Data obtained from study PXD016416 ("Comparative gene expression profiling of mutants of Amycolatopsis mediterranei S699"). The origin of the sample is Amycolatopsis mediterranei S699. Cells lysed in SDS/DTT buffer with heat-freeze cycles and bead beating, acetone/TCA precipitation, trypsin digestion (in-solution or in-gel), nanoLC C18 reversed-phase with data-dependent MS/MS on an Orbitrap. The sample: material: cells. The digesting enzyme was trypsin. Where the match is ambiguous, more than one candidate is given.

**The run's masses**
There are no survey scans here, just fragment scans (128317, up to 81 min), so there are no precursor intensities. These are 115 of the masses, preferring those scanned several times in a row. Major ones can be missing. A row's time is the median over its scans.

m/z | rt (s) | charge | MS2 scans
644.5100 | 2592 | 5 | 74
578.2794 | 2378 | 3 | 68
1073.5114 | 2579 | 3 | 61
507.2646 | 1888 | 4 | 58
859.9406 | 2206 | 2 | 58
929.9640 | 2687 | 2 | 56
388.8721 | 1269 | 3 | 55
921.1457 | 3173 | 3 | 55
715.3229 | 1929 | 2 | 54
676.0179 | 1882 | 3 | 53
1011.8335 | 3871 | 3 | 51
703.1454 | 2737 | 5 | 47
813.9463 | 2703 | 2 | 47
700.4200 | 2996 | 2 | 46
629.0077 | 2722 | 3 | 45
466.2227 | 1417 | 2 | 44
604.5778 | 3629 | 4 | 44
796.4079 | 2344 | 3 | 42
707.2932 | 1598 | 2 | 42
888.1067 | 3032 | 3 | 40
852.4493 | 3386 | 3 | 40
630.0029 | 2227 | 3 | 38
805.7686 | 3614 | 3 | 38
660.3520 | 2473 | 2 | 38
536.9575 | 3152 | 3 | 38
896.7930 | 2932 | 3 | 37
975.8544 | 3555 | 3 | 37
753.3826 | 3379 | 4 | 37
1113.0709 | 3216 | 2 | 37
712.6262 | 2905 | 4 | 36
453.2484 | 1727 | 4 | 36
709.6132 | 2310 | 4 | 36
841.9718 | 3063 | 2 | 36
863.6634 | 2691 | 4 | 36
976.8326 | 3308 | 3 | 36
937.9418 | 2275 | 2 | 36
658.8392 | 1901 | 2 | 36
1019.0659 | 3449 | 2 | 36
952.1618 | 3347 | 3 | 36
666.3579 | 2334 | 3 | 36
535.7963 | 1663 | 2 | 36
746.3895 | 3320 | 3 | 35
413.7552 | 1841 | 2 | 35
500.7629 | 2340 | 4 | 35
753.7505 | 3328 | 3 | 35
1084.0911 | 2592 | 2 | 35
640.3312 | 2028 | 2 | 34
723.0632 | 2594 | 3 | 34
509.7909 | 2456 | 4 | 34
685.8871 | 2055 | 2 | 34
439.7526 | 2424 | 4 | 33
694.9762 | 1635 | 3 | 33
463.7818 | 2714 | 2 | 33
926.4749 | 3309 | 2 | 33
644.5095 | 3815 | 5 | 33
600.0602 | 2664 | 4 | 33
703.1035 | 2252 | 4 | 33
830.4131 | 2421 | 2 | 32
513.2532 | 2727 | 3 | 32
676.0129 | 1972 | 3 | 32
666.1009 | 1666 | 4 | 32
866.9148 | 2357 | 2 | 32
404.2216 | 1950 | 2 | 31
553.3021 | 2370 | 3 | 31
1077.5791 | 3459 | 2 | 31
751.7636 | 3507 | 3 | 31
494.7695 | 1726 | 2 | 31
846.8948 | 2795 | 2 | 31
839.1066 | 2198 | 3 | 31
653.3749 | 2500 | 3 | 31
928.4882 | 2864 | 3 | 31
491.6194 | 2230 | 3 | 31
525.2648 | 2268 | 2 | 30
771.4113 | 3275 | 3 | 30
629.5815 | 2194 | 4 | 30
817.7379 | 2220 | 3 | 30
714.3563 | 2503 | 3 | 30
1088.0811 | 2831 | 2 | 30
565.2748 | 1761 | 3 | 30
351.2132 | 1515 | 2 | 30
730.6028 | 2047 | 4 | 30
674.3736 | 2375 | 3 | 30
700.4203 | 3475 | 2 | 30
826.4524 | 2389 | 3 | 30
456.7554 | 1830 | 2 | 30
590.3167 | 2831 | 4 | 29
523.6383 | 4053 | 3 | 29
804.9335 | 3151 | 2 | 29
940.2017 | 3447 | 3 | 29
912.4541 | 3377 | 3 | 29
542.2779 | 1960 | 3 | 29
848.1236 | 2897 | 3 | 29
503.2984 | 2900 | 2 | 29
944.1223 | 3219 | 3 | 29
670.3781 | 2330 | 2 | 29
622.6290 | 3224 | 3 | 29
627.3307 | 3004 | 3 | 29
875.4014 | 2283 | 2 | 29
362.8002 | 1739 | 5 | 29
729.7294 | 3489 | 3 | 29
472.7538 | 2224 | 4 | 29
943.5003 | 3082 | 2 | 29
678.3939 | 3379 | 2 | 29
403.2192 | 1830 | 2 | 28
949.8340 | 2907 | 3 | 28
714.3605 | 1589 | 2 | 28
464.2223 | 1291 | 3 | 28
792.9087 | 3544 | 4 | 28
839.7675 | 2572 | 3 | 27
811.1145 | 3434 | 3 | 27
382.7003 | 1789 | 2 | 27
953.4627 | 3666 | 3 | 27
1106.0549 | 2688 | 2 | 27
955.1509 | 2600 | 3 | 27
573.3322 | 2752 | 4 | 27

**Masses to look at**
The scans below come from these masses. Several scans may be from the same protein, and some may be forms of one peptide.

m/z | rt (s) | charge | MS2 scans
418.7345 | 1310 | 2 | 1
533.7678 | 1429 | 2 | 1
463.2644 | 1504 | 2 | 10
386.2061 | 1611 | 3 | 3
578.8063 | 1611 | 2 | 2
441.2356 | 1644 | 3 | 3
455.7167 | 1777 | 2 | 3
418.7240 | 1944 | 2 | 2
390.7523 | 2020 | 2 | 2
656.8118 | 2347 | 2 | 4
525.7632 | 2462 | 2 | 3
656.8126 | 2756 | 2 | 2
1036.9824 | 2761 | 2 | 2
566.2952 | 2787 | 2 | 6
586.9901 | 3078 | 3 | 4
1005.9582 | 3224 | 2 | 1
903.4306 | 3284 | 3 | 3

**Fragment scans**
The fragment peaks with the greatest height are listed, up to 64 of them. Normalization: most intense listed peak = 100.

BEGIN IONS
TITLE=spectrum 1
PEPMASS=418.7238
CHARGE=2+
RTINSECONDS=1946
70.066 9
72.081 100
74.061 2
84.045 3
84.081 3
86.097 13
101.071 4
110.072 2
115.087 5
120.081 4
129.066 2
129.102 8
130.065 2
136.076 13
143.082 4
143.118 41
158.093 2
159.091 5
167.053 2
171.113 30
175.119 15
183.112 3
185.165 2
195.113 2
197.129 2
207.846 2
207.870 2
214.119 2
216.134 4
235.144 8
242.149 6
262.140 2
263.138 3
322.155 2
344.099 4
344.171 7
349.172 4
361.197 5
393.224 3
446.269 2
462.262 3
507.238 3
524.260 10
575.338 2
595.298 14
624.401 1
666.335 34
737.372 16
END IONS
Labelled peaks: 175.119 is y1, 361.197 is y2, 524.260 is y3, 595.298 is y4, 666.335 is y5, 737.372 is y6, 171.113 is b2, 242.149 is b3, 158.093 is y1-NH3, 344.171 is y2-NH3, 507.238 is y3-NH3, 143.118 is a2, 115.087 is int AA-CO, 143.082 is int AA, 214.119 is int AAA, 72.081 is immonium V, 136.076 is immonium Y, 159.091 is immonium W
Top candidate: VAAAYWR
ID confidence: almost certain

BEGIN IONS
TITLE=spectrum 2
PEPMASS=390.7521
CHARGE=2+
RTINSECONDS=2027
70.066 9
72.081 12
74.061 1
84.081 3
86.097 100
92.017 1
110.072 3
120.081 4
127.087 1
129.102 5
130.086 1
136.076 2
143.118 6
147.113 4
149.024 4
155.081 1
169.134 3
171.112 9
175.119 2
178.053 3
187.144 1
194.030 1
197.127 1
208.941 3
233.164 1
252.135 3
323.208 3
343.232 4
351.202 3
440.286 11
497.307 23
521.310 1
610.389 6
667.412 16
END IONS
Labelled peaks: 147.113 is y1, 343.232 is y3, 440.286 is y4, 497.307 is y5, 610.389 is y6, 667.412 is y7, 171.112 is b2, 129.102 is y1-H2O, 130.086 is y1-NH3, 323.208 is b4-H2O, 143.118 is a2, 127.087 is int GP-CO, 155.081 is int GP, 169.134 is int PV-CO, 197.127 is int PV, 252.135 is int GPP, 351.202 is int GPPV, 70.066 is immonium P, 72.081 is immonium V, 84.081 is immonium K-NH3, 86.097 is immonium L/I
Top candidate: LGIGPPVK
ID confidence: almost certain

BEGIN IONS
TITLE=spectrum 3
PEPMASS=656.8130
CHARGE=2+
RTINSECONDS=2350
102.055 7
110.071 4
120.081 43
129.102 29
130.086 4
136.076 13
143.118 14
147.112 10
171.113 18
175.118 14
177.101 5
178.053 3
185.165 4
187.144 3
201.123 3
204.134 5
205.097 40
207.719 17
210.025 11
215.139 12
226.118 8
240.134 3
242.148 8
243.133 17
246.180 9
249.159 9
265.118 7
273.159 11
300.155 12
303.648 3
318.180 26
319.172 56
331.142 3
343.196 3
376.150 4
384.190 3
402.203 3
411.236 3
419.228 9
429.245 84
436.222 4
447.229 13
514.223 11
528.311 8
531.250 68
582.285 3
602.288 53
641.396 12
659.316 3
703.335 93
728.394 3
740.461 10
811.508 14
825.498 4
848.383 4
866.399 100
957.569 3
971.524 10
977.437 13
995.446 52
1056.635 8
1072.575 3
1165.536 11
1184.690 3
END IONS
Labelled peaks: 175.118 is y1, 319.172 is y3, 531.250 is y5, 602.288 is y6, 703.335 is y7, 866.399 is y8, 995.446 is y9, 1165.536 is y11, 205.097 is b2, 318.180 is b3, 514.223 is y5-NH3, 848.383 is y8-H2O, 977.437 is y9-H2O, 177.101 is a2, 143.118 is int GL-CO, 171.113 is int GL, 215.139 is int LE-CO, 243.133 is int LE, 265.118 is int YT, 300.155 is int GLE, 102.055 is immonium E, 120.081 is immonium F, 136.076 is immonium Y
Top candidate: FGLEYTAPDGSR
ID confidence: almost certain

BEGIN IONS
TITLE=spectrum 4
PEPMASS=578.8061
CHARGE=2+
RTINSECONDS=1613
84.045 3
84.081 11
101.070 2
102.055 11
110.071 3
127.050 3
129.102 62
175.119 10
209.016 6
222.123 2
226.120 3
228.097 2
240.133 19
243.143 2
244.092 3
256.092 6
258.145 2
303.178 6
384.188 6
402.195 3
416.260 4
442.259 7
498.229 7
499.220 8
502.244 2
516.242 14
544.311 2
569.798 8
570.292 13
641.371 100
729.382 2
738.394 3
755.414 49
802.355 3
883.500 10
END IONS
Labelled peaks: 175.119 is y1, 303.178 is y2, 416.260 is y3, 544.311 is y4, 641.371 is y5, 755.414 is y6, 883.500 is y7, 442.259 is y7++, 402.195 is b4, 516.242 is b5, 738.394 is y6-NH3, 127.050 is b2-H2O, 256.092 is b3-H2O, 384.188 is b4-H2O, 498.229 is b5-H2O, 499.220 is b5-NH3, 569.798 is p-H2O++, 570.292 is p-NH3++, 226.120 is int PQ, 240.133 is int EK-H2O, 243.143 is int KN, 258.145 is int EK, 84.045 is immonium E-H2O, 84.081 is immonium K-NH3, 101.070 is immonium Q, 102.055 is immonium E
Top candidate: GSEKNPQLQR
ID confidence: almost certain

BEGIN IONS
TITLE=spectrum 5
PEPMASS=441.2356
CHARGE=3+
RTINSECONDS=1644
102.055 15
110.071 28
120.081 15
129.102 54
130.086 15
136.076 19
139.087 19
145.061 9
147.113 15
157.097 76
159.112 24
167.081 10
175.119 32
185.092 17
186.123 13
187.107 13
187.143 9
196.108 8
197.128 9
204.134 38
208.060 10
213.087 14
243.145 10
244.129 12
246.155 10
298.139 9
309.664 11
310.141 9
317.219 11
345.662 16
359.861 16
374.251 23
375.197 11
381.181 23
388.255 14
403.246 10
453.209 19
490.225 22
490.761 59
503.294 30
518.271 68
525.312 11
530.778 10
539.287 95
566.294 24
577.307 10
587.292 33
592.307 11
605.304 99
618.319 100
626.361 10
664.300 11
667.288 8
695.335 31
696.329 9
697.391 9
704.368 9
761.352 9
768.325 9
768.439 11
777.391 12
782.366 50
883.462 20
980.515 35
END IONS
Labelled peaks: 147.113 is y1, 374.251 is y3, 503.294 is y4, 618.319 is y5, 309.664 is y5++, 403.246 is b3, 518.271 is b4, 605.304 is b5, 704.368 is b6, 129.102 is y1-H2O, 130.086 is y1-NH3, 243.145 is y4-H2O++, 120.081 is b2-NH3++, 587.292 is b5-H2O, 577.307 is a5, 102.055 is immonium E
Top candidate: RVFDSVDEARK
ID confidence: almost certain
Probable second peptide in the scan: VGSPPDAATHAIGK/3 at m/z 440.90, with 157.097 is b2, 204.134 is y2, 244.129 is b3, 317.219 is y3, 388.255 is y4, 525.312 is y5, 626.361 is y6, 695.335 is b8, 768.439 is y8, 883.462 is y9, 980.515 is y10

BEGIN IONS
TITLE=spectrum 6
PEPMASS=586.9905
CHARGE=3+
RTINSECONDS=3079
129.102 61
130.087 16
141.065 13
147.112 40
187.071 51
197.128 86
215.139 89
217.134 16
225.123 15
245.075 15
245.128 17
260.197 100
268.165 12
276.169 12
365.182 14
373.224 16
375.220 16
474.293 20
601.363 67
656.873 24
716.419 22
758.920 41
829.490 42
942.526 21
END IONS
Labelled peaks: 147.112 is y1, 260.197 is y2, 375.220 is y3, 474.293 is y4, 716.419 is y6, 829.490 is y7, 601.363 is y10++, 758.920 is y13++, 129.102 is y1-H2O, 130.087 is y1-NH3, 656.873 is y11-H2O++, 225.123 is b2-H2O, 215.139 is a2, 187.071 is int AD, 217.134 is int PF-CO, 245.075 is int DE, 245.128 is int PF, 276.169 is int FK, 373.224 is int PFK
Top candidate: ELADEPFKLELVDLK
ID confidence: almost certain

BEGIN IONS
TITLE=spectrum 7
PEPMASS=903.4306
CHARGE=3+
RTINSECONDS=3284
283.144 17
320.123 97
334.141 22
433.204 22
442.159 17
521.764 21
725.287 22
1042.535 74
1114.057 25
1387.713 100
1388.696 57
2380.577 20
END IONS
Labelled peaks: 1042.535 is y9, 521.764 is y9++, 1387.713 is y12, 320.123 is b3, 334.141 is int DFA, 442.159 is int YYD
Top candidate: DGFYYDFAVDKPFTPEDLQALEK
ID confidence: about even

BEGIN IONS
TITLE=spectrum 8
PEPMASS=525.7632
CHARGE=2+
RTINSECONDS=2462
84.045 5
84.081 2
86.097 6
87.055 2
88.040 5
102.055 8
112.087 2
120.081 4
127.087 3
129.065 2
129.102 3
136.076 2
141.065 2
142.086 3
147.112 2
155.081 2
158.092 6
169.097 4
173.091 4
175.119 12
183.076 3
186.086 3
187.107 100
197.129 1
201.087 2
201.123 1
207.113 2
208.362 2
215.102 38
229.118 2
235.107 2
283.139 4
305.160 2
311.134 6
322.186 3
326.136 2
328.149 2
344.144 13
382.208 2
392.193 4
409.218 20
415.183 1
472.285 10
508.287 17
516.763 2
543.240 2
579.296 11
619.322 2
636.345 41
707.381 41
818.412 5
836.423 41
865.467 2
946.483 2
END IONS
Labelled peaks: 175.119 is y1, 322.186 is y2, 409.218 is y3, 508.287 is y4, 636.345 is y6, 707.381 is y7, 836.423 is y8, 215.102 is b2, 344.144 is b3, 415.183 is b4, 543.240 is b6, 158.092 is y1-NH3, 305.160 is y2-NH3, 392.193 is y3-NH3, 619.322 is y6-NH3, 818.412 is y8-H2O, 326.136 is b3-H2O, 88.040 is a1, 187.107 is a2, 516.763 is p-H2O++, 129.065 is int AG, 173.091 is int EA-CO, 183.076 is int EA-H2O, 201.087 is int EA, 201.123 is int VE-CO, 207.113 is int SF-CO, 229.118 is int VE, 235.107 is int SF, 84.045 is immonium E-H2O, 102.055 is immonium E, 112.087 is immonium R-NH3, 120.081 is immonium F
Top candidate: DVEAGAVSFR
ID confidence: almost certain

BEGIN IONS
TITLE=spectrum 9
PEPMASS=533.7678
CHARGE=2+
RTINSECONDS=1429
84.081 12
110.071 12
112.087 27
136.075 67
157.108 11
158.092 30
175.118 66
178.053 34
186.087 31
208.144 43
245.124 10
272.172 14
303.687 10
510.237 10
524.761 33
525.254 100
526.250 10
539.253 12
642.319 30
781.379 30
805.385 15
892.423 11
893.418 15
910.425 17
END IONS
Labelled peaks: 175.118 is y1, 539.253 is y4, 781.379 is y6, 910.425 is y7, 642.319 is b5, 805.385 is b6, 892.423 is b7, 157.108 is y1-H2O, 158.092 is y1-NH3, 245.124 is y2-NH3, 893.418 is y7-NH3, 524.761 is p-H2O++, 525.254 is p-NH3++, 112.087 is immonium R-NH3, 136.075 is immonium Y
Top candidate: RELENYSR
ID confidence: almost certain

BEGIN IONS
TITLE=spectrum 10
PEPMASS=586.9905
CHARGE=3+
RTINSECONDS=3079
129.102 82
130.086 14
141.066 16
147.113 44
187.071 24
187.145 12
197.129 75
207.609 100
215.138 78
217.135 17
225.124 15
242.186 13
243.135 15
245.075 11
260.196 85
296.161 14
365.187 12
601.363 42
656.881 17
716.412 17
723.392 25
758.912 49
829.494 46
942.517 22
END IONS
Same precursor as scan 6 and at about the same time. Shared peaks include scan 6's y1, y2, y6, y7, y10++ and y13++.
Labelled peaks: 147.113 is y1, 260.196 is y2, 716.412 is y6, 829.494 is y7, 601.363 is y10++, 723.392 is y12++, 758.912 is y13++, 243.135 is b2, 129.102 is y1-H2O, 130.086 is y1-NH3, 242.186 is y2-H2O, 656.881 is y11-H2O++, 225.124 is b2-H2O, 296.161 is b3-H2O, 215.138 is a2, 187.071 is int AD, 245.075 is int DE
Top candidate: ELADEPFKLELVDLK
ID confidence: almost certain

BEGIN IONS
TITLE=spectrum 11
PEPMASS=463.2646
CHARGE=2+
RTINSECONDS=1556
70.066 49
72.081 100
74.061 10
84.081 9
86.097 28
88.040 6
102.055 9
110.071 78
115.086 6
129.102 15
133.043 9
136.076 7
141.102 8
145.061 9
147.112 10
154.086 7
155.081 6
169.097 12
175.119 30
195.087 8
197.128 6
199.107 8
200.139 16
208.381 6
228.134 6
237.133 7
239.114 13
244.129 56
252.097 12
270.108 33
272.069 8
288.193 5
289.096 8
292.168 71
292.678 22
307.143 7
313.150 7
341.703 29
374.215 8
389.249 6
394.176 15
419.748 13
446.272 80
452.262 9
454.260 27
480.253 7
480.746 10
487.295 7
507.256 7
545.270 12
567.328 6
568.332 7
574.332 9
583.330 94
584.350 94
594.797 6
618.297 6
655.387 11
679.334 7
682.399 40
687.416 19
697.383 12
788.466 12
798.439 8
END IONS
Labelled peaks: 175.119 is y1, 389.249 is y3, 446.272 is y4, 583.330 is y5, 292.168 is y5++, 682.399 is y6, 341.703 is y6++, 419.748 is y8++, 145.061 is b2, 244.129 is b3, 480.253 is b5, 452.262 is a5, 454.260 is p-H2O++, 195.087 is int HG, 237.133 is int VH, 72.081 is immonium V, 74.061 is immonium T, 86.097 is immonium L/I, 110.071 is immonium H
Top candidate: SGVVHGLTR
ID confidence: almost certain

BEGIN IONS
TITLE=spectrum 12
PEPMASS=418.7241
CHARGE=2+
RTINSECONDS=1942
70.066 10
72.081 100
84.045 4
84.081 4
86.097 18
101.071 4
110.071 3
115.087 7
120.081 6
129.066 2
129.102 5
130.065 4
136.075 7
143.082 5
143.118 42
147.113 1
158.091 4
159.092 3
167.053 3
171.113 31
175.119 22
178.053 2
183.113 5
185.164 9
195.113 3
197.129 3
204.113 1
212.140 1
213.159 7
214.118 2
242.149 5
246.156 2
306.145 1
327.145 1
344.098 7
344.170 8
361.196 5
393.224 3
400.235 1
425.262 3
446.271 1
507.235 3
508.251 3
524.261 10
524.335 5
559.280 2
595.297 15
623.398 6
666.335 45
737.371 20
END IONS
Same precursor as scan 1 and at about the same time. Recurring here: that scan's b2, b3, y1, y2, y3, y4, y5 and y6.
Labelled peaks: 175.119 is y1, 361.196 is y2, 524.261 is y3, 595.297 is y4, 666.335 is y5, 737.371 is y6, 171.113 is b2, 242.149 is b3, 158.091 is y1-NH3, 344.170 is y2-NH3, 507.235 is y3-NH3, 143.118 is a2, 115.087 is int AA-CO, 143.082 is int AA, 214.118 is int AAA, 306.145 is int AAY, 72.081 is immonium V, 136.075 is immonium Y, 159.092 is immonium W
Top candidate: VAAAYWR
ID confidence: almost certain

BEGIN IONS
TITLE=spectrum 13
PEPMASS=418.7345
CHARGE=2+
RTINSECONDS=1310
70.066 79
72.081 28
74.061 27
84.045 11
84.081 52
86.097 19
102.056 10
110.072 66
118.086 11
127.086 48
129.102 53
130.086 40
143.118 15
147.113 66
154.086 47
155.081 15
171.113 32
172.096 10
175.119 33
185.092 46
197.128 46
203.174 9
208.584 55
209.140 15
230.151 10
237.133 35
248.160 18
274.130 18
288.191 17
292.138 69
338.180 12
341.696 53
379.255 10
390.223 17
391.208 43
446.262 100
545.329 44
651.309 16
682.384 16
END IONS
Labelled peaks: 147.113 is y1, 248.160 is y2, 446.262 is y4, 545.329 is y5, 682.384 is y6, 341.696 is y6++, 390.223 is y7++, 155.081 is b2, 292.138 is b3, 391.208 is b4, 129.102 is y1-H2O, 130.086 is y1-NH3, 230.151 is y2-H2O, 274.130 is b3-H2O, 127.086 is a2, 197.128 is int VP, 209.140 is int HV-CO, 237.133 is int HV, 70.066 is immonium P, 72.081 is immonium V, 74.061 is immonium T, 84.081 is immonium K-NH3, 110.072 is immonium H
Top candidate: GPHVPTTK
ID confidence: almost certain

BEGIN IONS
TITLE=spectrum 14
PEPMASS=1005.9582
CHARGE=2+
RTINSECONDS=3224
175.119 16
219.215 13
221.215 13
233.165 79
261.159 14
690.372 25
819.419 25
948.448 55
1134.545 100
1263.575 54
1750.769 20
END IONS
Labelled peaks: 175.119 is y1, 690.372 is y6, 819.419 is y7, 948.448 is y8, 1134.545 is y9, 1263.575 is y10, 1750.769 is y14, 261.159 is b2, 233.165 is a2
Top candidate: FIGEDWEWEEATETLR
ID confidence: highly likely

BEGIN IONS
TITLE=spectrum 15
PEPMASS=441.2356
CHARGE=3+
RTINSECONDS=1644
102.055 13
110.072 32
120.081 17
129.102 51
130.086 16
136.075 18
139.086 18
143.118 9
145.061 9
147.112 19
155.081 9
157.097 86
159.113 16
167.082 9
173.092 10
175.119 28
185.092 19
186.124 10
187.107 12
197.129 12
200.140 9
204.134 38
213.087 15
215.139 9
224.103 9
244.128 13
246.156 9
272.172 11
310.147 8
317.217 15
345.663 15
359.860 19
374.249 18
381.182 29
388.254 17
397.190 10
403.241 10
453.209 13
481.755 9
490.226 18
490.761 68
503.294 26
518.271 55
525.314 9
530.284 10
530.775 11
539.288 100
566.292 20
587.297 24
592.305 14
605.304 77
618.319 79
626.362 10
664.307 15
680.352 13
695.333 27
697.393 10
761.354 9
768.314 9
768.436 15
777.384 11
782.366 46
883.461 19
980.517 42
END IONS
The same precursor as scan 5 and at about the same time. Recurring here: that scan's b3, b4, b5, y1, y3, y4 and y5.
Labelled peaks: 147.112 is y1, 374.249 is y3, 503.294 is y4, 618.319 is y5, 403.241 is b3, 518.271 is b4, 605.304 is b5, 129.102 is y1-H2O, 130.086 is y1-NH3, 120.081 is b2-NH3++, 587.297 is b5-H2O, 102.055 is immonium E
Top candidate: RVFDSVDEARK
ID confidence: almost certain
Probable second peptide in the scan: VGSPPDAATHAIGK/3 at m/z 440.90, with 157.097 is b2, 204.134 is y2, 244.128 is b3, 317.217 is y3, 388.254 is y4, 525.314 is y5, 626.362 is y6, 695.333 is b8, 697.393 is y7, 768.436 is y8, 883.461 is y9, 980.517 is y10

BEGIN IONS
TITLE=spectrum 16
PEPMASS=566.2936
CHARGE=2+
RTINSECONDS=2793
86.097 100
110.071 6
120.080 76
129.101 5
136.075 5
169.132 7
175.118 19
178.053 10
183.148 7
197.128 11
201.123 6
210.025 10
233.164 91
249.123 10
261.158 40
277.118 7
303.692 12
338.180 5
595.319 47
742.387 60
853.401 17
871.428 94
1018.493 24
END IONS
Labelled peaks: 175.118 is y1, 338.180 is y2, 595.319 is y5, 742.387 is y6, 871.428 is y7, 1018.493 is y8, 261.158 is b2, 233.164 is a2, 201.123 is int TV, 249.123 is int FE-CO, 277.118 is int FE, 86.097 is immonium L/I, 120.080 is immonium F, 136.075 is immonium Y
Top candidate: LFEFGTVYR
ID confidence: almost certain

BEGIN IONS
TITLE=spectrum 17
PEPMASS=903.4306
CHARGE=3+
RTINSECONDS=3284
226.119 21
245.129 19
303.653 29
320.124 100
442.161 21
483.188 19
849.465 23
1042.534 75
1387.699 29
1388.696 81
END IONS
Labelled peaks: 1042.534 is y9, 1387.699 is y12, 320.124 is b3, 483.188 is b4, 245.129 is int PF, 442.161 is int YYD
Top candidate: DGFYYDFAVDKPFTPEDLQALEK
ID confidence: about even

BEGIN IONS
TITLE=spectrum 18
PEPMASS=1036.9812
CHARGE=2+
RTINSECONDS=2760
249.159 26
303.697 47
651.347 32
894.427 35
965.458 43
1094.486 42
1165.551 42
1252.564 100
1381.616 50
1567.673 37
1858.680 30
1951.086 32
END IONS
Labelled peaks: 651.347 is y5, 894.427 is y7, 965.458 is y8, 1094.486 is y9, 1165.551 is y10, 1252.564 is y11, 1381.616 is y12, 1567.673 is y13, 249.159 is a2
Top candidate: IYGTAWESAEAQDAYLER
ID confidence: highly likely

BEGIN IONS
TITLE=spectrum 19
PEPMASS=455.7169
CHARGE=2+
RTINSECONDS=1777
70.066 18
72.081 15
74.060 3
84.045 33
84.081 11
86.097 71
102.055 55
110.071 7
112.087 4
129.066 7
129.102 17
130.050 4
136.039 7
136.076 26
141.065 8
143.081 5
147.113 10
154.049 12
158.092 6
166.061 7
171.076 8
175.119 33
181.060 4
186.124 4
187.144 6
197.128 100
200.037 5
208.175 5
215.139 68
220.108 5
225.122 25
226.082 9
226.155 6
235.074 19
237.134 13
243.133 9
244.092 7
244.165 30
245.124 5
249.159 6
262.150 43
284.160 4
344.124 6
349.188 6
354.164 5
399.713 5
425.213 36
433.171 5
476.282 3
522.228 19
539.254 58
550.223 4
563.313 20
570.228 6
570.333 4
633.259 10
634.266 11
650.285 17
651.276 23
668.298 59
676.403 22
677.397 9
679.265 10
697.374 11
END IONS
Labelled peaks: 175.119 is y1, 262.150 is y2, 425.213 is y3, 539.254 is y4, 668.298 is y5, 243.133 is b2, 158.092 is y1-NH3, 245.124 is y2-NH3, 522.228 is y4-NH3, 650.285 is y5-H2O, 651.276 is y5-NH3, 225.122 is b2-H2O, 354.164 is b3-H2O, 102.055 is a1, 215.139 is a2, 226.082 is int EN-H2O, 244.092 is int EN, 84.045 is immonium E-H2O, 86.097 is immonium L/I, 112.087 is immonium R-NH3, 136.076 is immonium Y
Top candidate: ELENYSR
ID confidence: almost certain

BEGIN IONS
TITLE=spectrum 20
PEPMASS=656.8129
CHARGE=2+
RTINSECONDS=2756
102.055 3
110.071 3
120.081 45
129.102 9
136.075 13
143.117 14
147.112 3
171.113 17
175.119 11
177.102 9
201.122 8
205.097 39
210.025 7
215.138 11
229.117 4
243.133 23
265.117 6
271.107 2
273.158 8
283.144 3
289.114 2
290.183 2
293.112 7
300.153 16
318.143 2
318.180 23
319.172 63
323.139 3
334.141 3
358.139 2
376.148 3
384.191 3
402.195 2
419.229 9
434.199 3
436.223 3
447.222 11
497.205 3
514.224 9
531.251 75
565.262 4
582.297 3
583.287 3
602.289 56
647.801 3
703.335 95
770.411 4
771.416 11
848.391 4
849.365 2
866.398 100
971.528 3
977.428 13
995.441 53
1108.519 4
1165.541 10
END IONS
Same precursor as scan 3, but 7 min later. The peaks in common include that scan's y1, y3, y5, y6, y7, y8, y9 and y11.
Labelled peaks: 175.119 is y1, 319.172 is y3, 434.199 is y4, 531.251 is y5, 602.289 is y6, 703.335 is y7, 866.398 is y8, 995.441 is y9, 1108.519 is y10, 1165.541 is y11, 205.097 is b2, 318.180 is b3, 447.222 is b4, 514.224 is y5-NH3, 848.391 is y8-H2O, 849.365 is y8-NH3, 977.428 is y9-H2O, 177.102 is a2, 290.183 is a3, 419.229 is a4, 647.801 is p-H2O++, 143.117 is int GL-CO, 171.113 is int GL, 215.138 is int LE-CO, 243.133 is int LE, 265.117 is int YT, 293.112 is int EY, 300.153 is int GLE, 102.055 is immonium E, 120.081 is immonium F, 136.075 is immonium Y
Top candidate: FGLEYTAPDGSR
ID confidence: almost certain

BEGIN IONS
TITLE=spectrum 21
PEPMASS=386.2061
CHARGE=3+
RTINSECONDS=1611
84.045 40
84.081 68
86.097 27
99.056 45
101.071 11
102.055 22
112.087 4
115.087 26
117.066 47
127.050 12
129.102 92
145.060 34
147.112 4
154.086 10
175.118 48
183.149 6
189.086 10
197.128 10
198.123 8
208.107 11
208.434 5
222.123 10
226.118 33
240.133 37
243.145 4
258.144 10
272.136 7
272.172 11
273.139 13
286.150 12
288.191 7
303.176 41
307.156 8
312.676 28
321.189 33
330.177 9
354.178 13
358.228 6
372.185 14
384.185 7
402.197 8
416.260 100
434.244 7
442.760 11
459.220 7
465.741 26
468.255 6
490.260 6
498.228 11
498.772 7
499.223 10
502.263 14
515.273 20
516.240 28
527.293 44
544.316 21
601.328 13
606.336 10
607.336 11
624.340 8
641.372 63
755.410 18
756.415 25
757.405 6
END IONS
Same neutral mass as scan 4, in a different charge state and at about the same time. The peaks in common include that scan's b4, b5, y1, y2, y3, y4, y5 and y6.
Labelled peaks: 175.118 is y1, 303.176 is y2, 416.260 is y3, 544.316 is y4, 641.372 is y5, 321.189 is y5++, 755.410 is y6, 145.060 is b2, 402.197 is b4, 516.240 is b5, 286.150 is y2-NH3, 527.293 is y4-NH3, 624.340 is y5-NH3, 312.676 is y5-NH3++, 127.050 is b2-H2O, 384.185 is b4-H2O, 498.228 is b5-H2O, 117.066 is a2, 198.123 is int PQ-CO, 226.118 is int PQ, 240.133 is int EK-H2O, 243.145 is int KN, 258.144 is int EK, 354.178 is int EKN-H2O, 372.185 is int EKN, 459.220 is int SEKN, 468.255 is int KNPQ, 84.045 is immonium E-H2O, 84.081 is immonium K-NH3, 86.097 is immonium L/I, 101.071 is immonium Q, 102.055 is immonium E, 112.087 is immonium R-NH3
Top candidate: GSEKNPQLQR
ID confidence: almost certain

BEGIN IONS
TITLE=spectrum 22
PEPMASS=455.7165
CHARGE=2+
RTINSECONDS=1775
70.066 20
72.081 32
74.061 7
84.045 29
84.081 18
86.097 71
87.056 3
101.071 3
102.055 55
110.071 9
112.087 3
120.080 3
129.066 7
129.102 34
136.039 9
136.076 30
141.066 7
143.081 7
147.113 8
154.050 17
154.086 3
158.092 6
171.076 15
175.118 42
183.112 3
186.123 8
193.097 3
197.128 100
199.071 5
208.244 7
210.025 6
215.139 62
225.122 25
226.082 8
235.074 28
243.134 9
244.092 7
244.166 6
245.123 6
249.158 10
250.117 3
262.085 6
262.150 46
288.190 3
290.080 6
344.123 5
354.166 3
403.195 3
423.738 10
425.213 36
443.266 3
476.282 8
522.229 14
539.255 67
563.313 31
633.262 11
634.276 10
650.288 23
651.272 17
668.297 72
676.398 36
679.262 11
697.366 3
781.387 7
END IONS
The same precursor as scan 19 and at about the same time. The peaks in common include that scan's b2, y1, y2, y3, y4 and y5.
Labelled peaks: 175.118 is y1, 262.150 is y2, 425.213 is y3, 539.255 is y4, 668.297 is y5, 781.387 is y6, 243.134 is b2, 158.092 is y1-NH3, 245.123 is y2-NH3, 522.229 is y4-NH3, 650.288 is y5-H2O, 651.272 is y5-NH3, 225.122 is b2-H2O, 354.166 is b3-H2O, 102.055 is a1, 215.139 is a2, 226.082 is int EN-H2O, 244.092 is int EN, 84.045 is immonium E-H2O, 86.097 is immonium L/I, 87.056 is immonium N, 112.087 is immonium R-NH3, 136.076 is immonium Y
Top candidate: ELENYSR
ID confidence: almost certain

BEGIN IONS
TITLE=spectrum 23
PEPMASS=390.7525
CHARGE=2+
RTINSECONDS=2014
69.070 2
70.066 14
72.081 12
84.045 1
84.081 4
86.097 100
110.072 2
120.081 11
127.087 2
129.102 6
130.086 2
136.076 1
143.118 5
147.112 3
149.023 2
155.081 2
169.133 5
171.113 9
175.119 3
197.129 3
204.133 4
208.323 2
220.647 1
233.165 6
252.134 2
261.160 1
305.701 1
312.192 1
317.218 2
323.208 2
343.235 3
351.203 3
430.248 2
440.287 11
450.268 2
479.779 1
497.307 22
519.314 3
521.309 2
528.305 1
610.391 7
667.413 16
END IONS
The same precursor as scan 2 and at about the same time. Recurring here: scan 2's b2, y1, y3, y4, y5, y6 and y7.
Labelled peaks: 147.112 is y1, 343.235 is y3, 440.287 is y4, 220.647 is y4++, 497.307 is y5, 610.391 is y6, 305.701 is y6++, 667.413 is y7, 171.113 is b2, 129.102 is y1-H2O, 130.086 is y1-NH3, 323.208 is b4-H2O, 143.118 is a2, 127.087 is int GP-CO, 155.081 is int GP, 169.133 is int PV-CO, 197.129 is int PV, 252.134 is int GPP, 351.203 is int GPPV, 70.066 is immonium P, 72.081 is immonium V, 84.081 is immonium K-NH3, 86.097 is immonium L/I
Top candidate: LGIGPPVK
ID confidence: almost certain

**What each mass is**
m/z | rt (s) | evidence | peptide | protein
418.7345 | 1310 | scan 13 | GPHVPTTK | thrS
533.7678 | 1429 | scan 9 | RELENYSR | thrS
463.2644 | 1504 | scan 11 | SGVVHGLTR | thrS
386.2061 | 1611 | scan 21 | GSEKNPQLQR | thrS
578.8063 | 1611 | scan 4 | GSEKNPQLQR | thrS
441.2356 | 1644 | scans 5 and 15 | RVFDSVDEARK | thrS
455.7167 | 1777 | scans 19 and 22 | ELENYSR | thrS
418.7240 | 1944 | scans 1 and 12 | VAAAYWR | thrS
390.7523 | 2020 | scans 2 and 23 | LGIGPPVK | thrS
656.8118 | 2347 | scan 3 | FGLEYTAPDGSR | thrS
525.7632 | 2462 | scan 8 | DVEAGAVSFR | thrS
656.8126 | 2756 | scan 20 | FGLEYTAPDGSR | thrS
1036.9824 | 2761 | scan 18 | IYGTAWESAEAQDAYLER | thrS
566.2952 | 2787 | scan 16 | LFEFGTVYR | thrS
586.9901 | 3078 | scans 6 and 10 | ELADEPFKLELVDLK | thrS
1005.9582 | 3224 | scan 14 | FIGEDWEWEEATETLR | thrS
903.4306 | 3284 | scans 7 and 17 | DGFYYDFAVDKPFTPEDLQALEK (uncertain) | thrS, if the peptide is right

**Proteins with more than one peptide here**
- Scans 1, 2, 3, 4, 5, 6, 8, 9, 10, 11, 12, 13, 14, 15, 16, 18, 19, 20, 21, 22 and 23: 14 peptides of Threonine--tRNA ligase (thrS, A0A9R0UAJ9). These scans cover residues 84-91, 129-154, 191-198, 208-242, 283-290, 364-372, 376-384, 438-453, 504-515 and 611-620 of its 661 residues. Scans 7 and 17 may belong here too.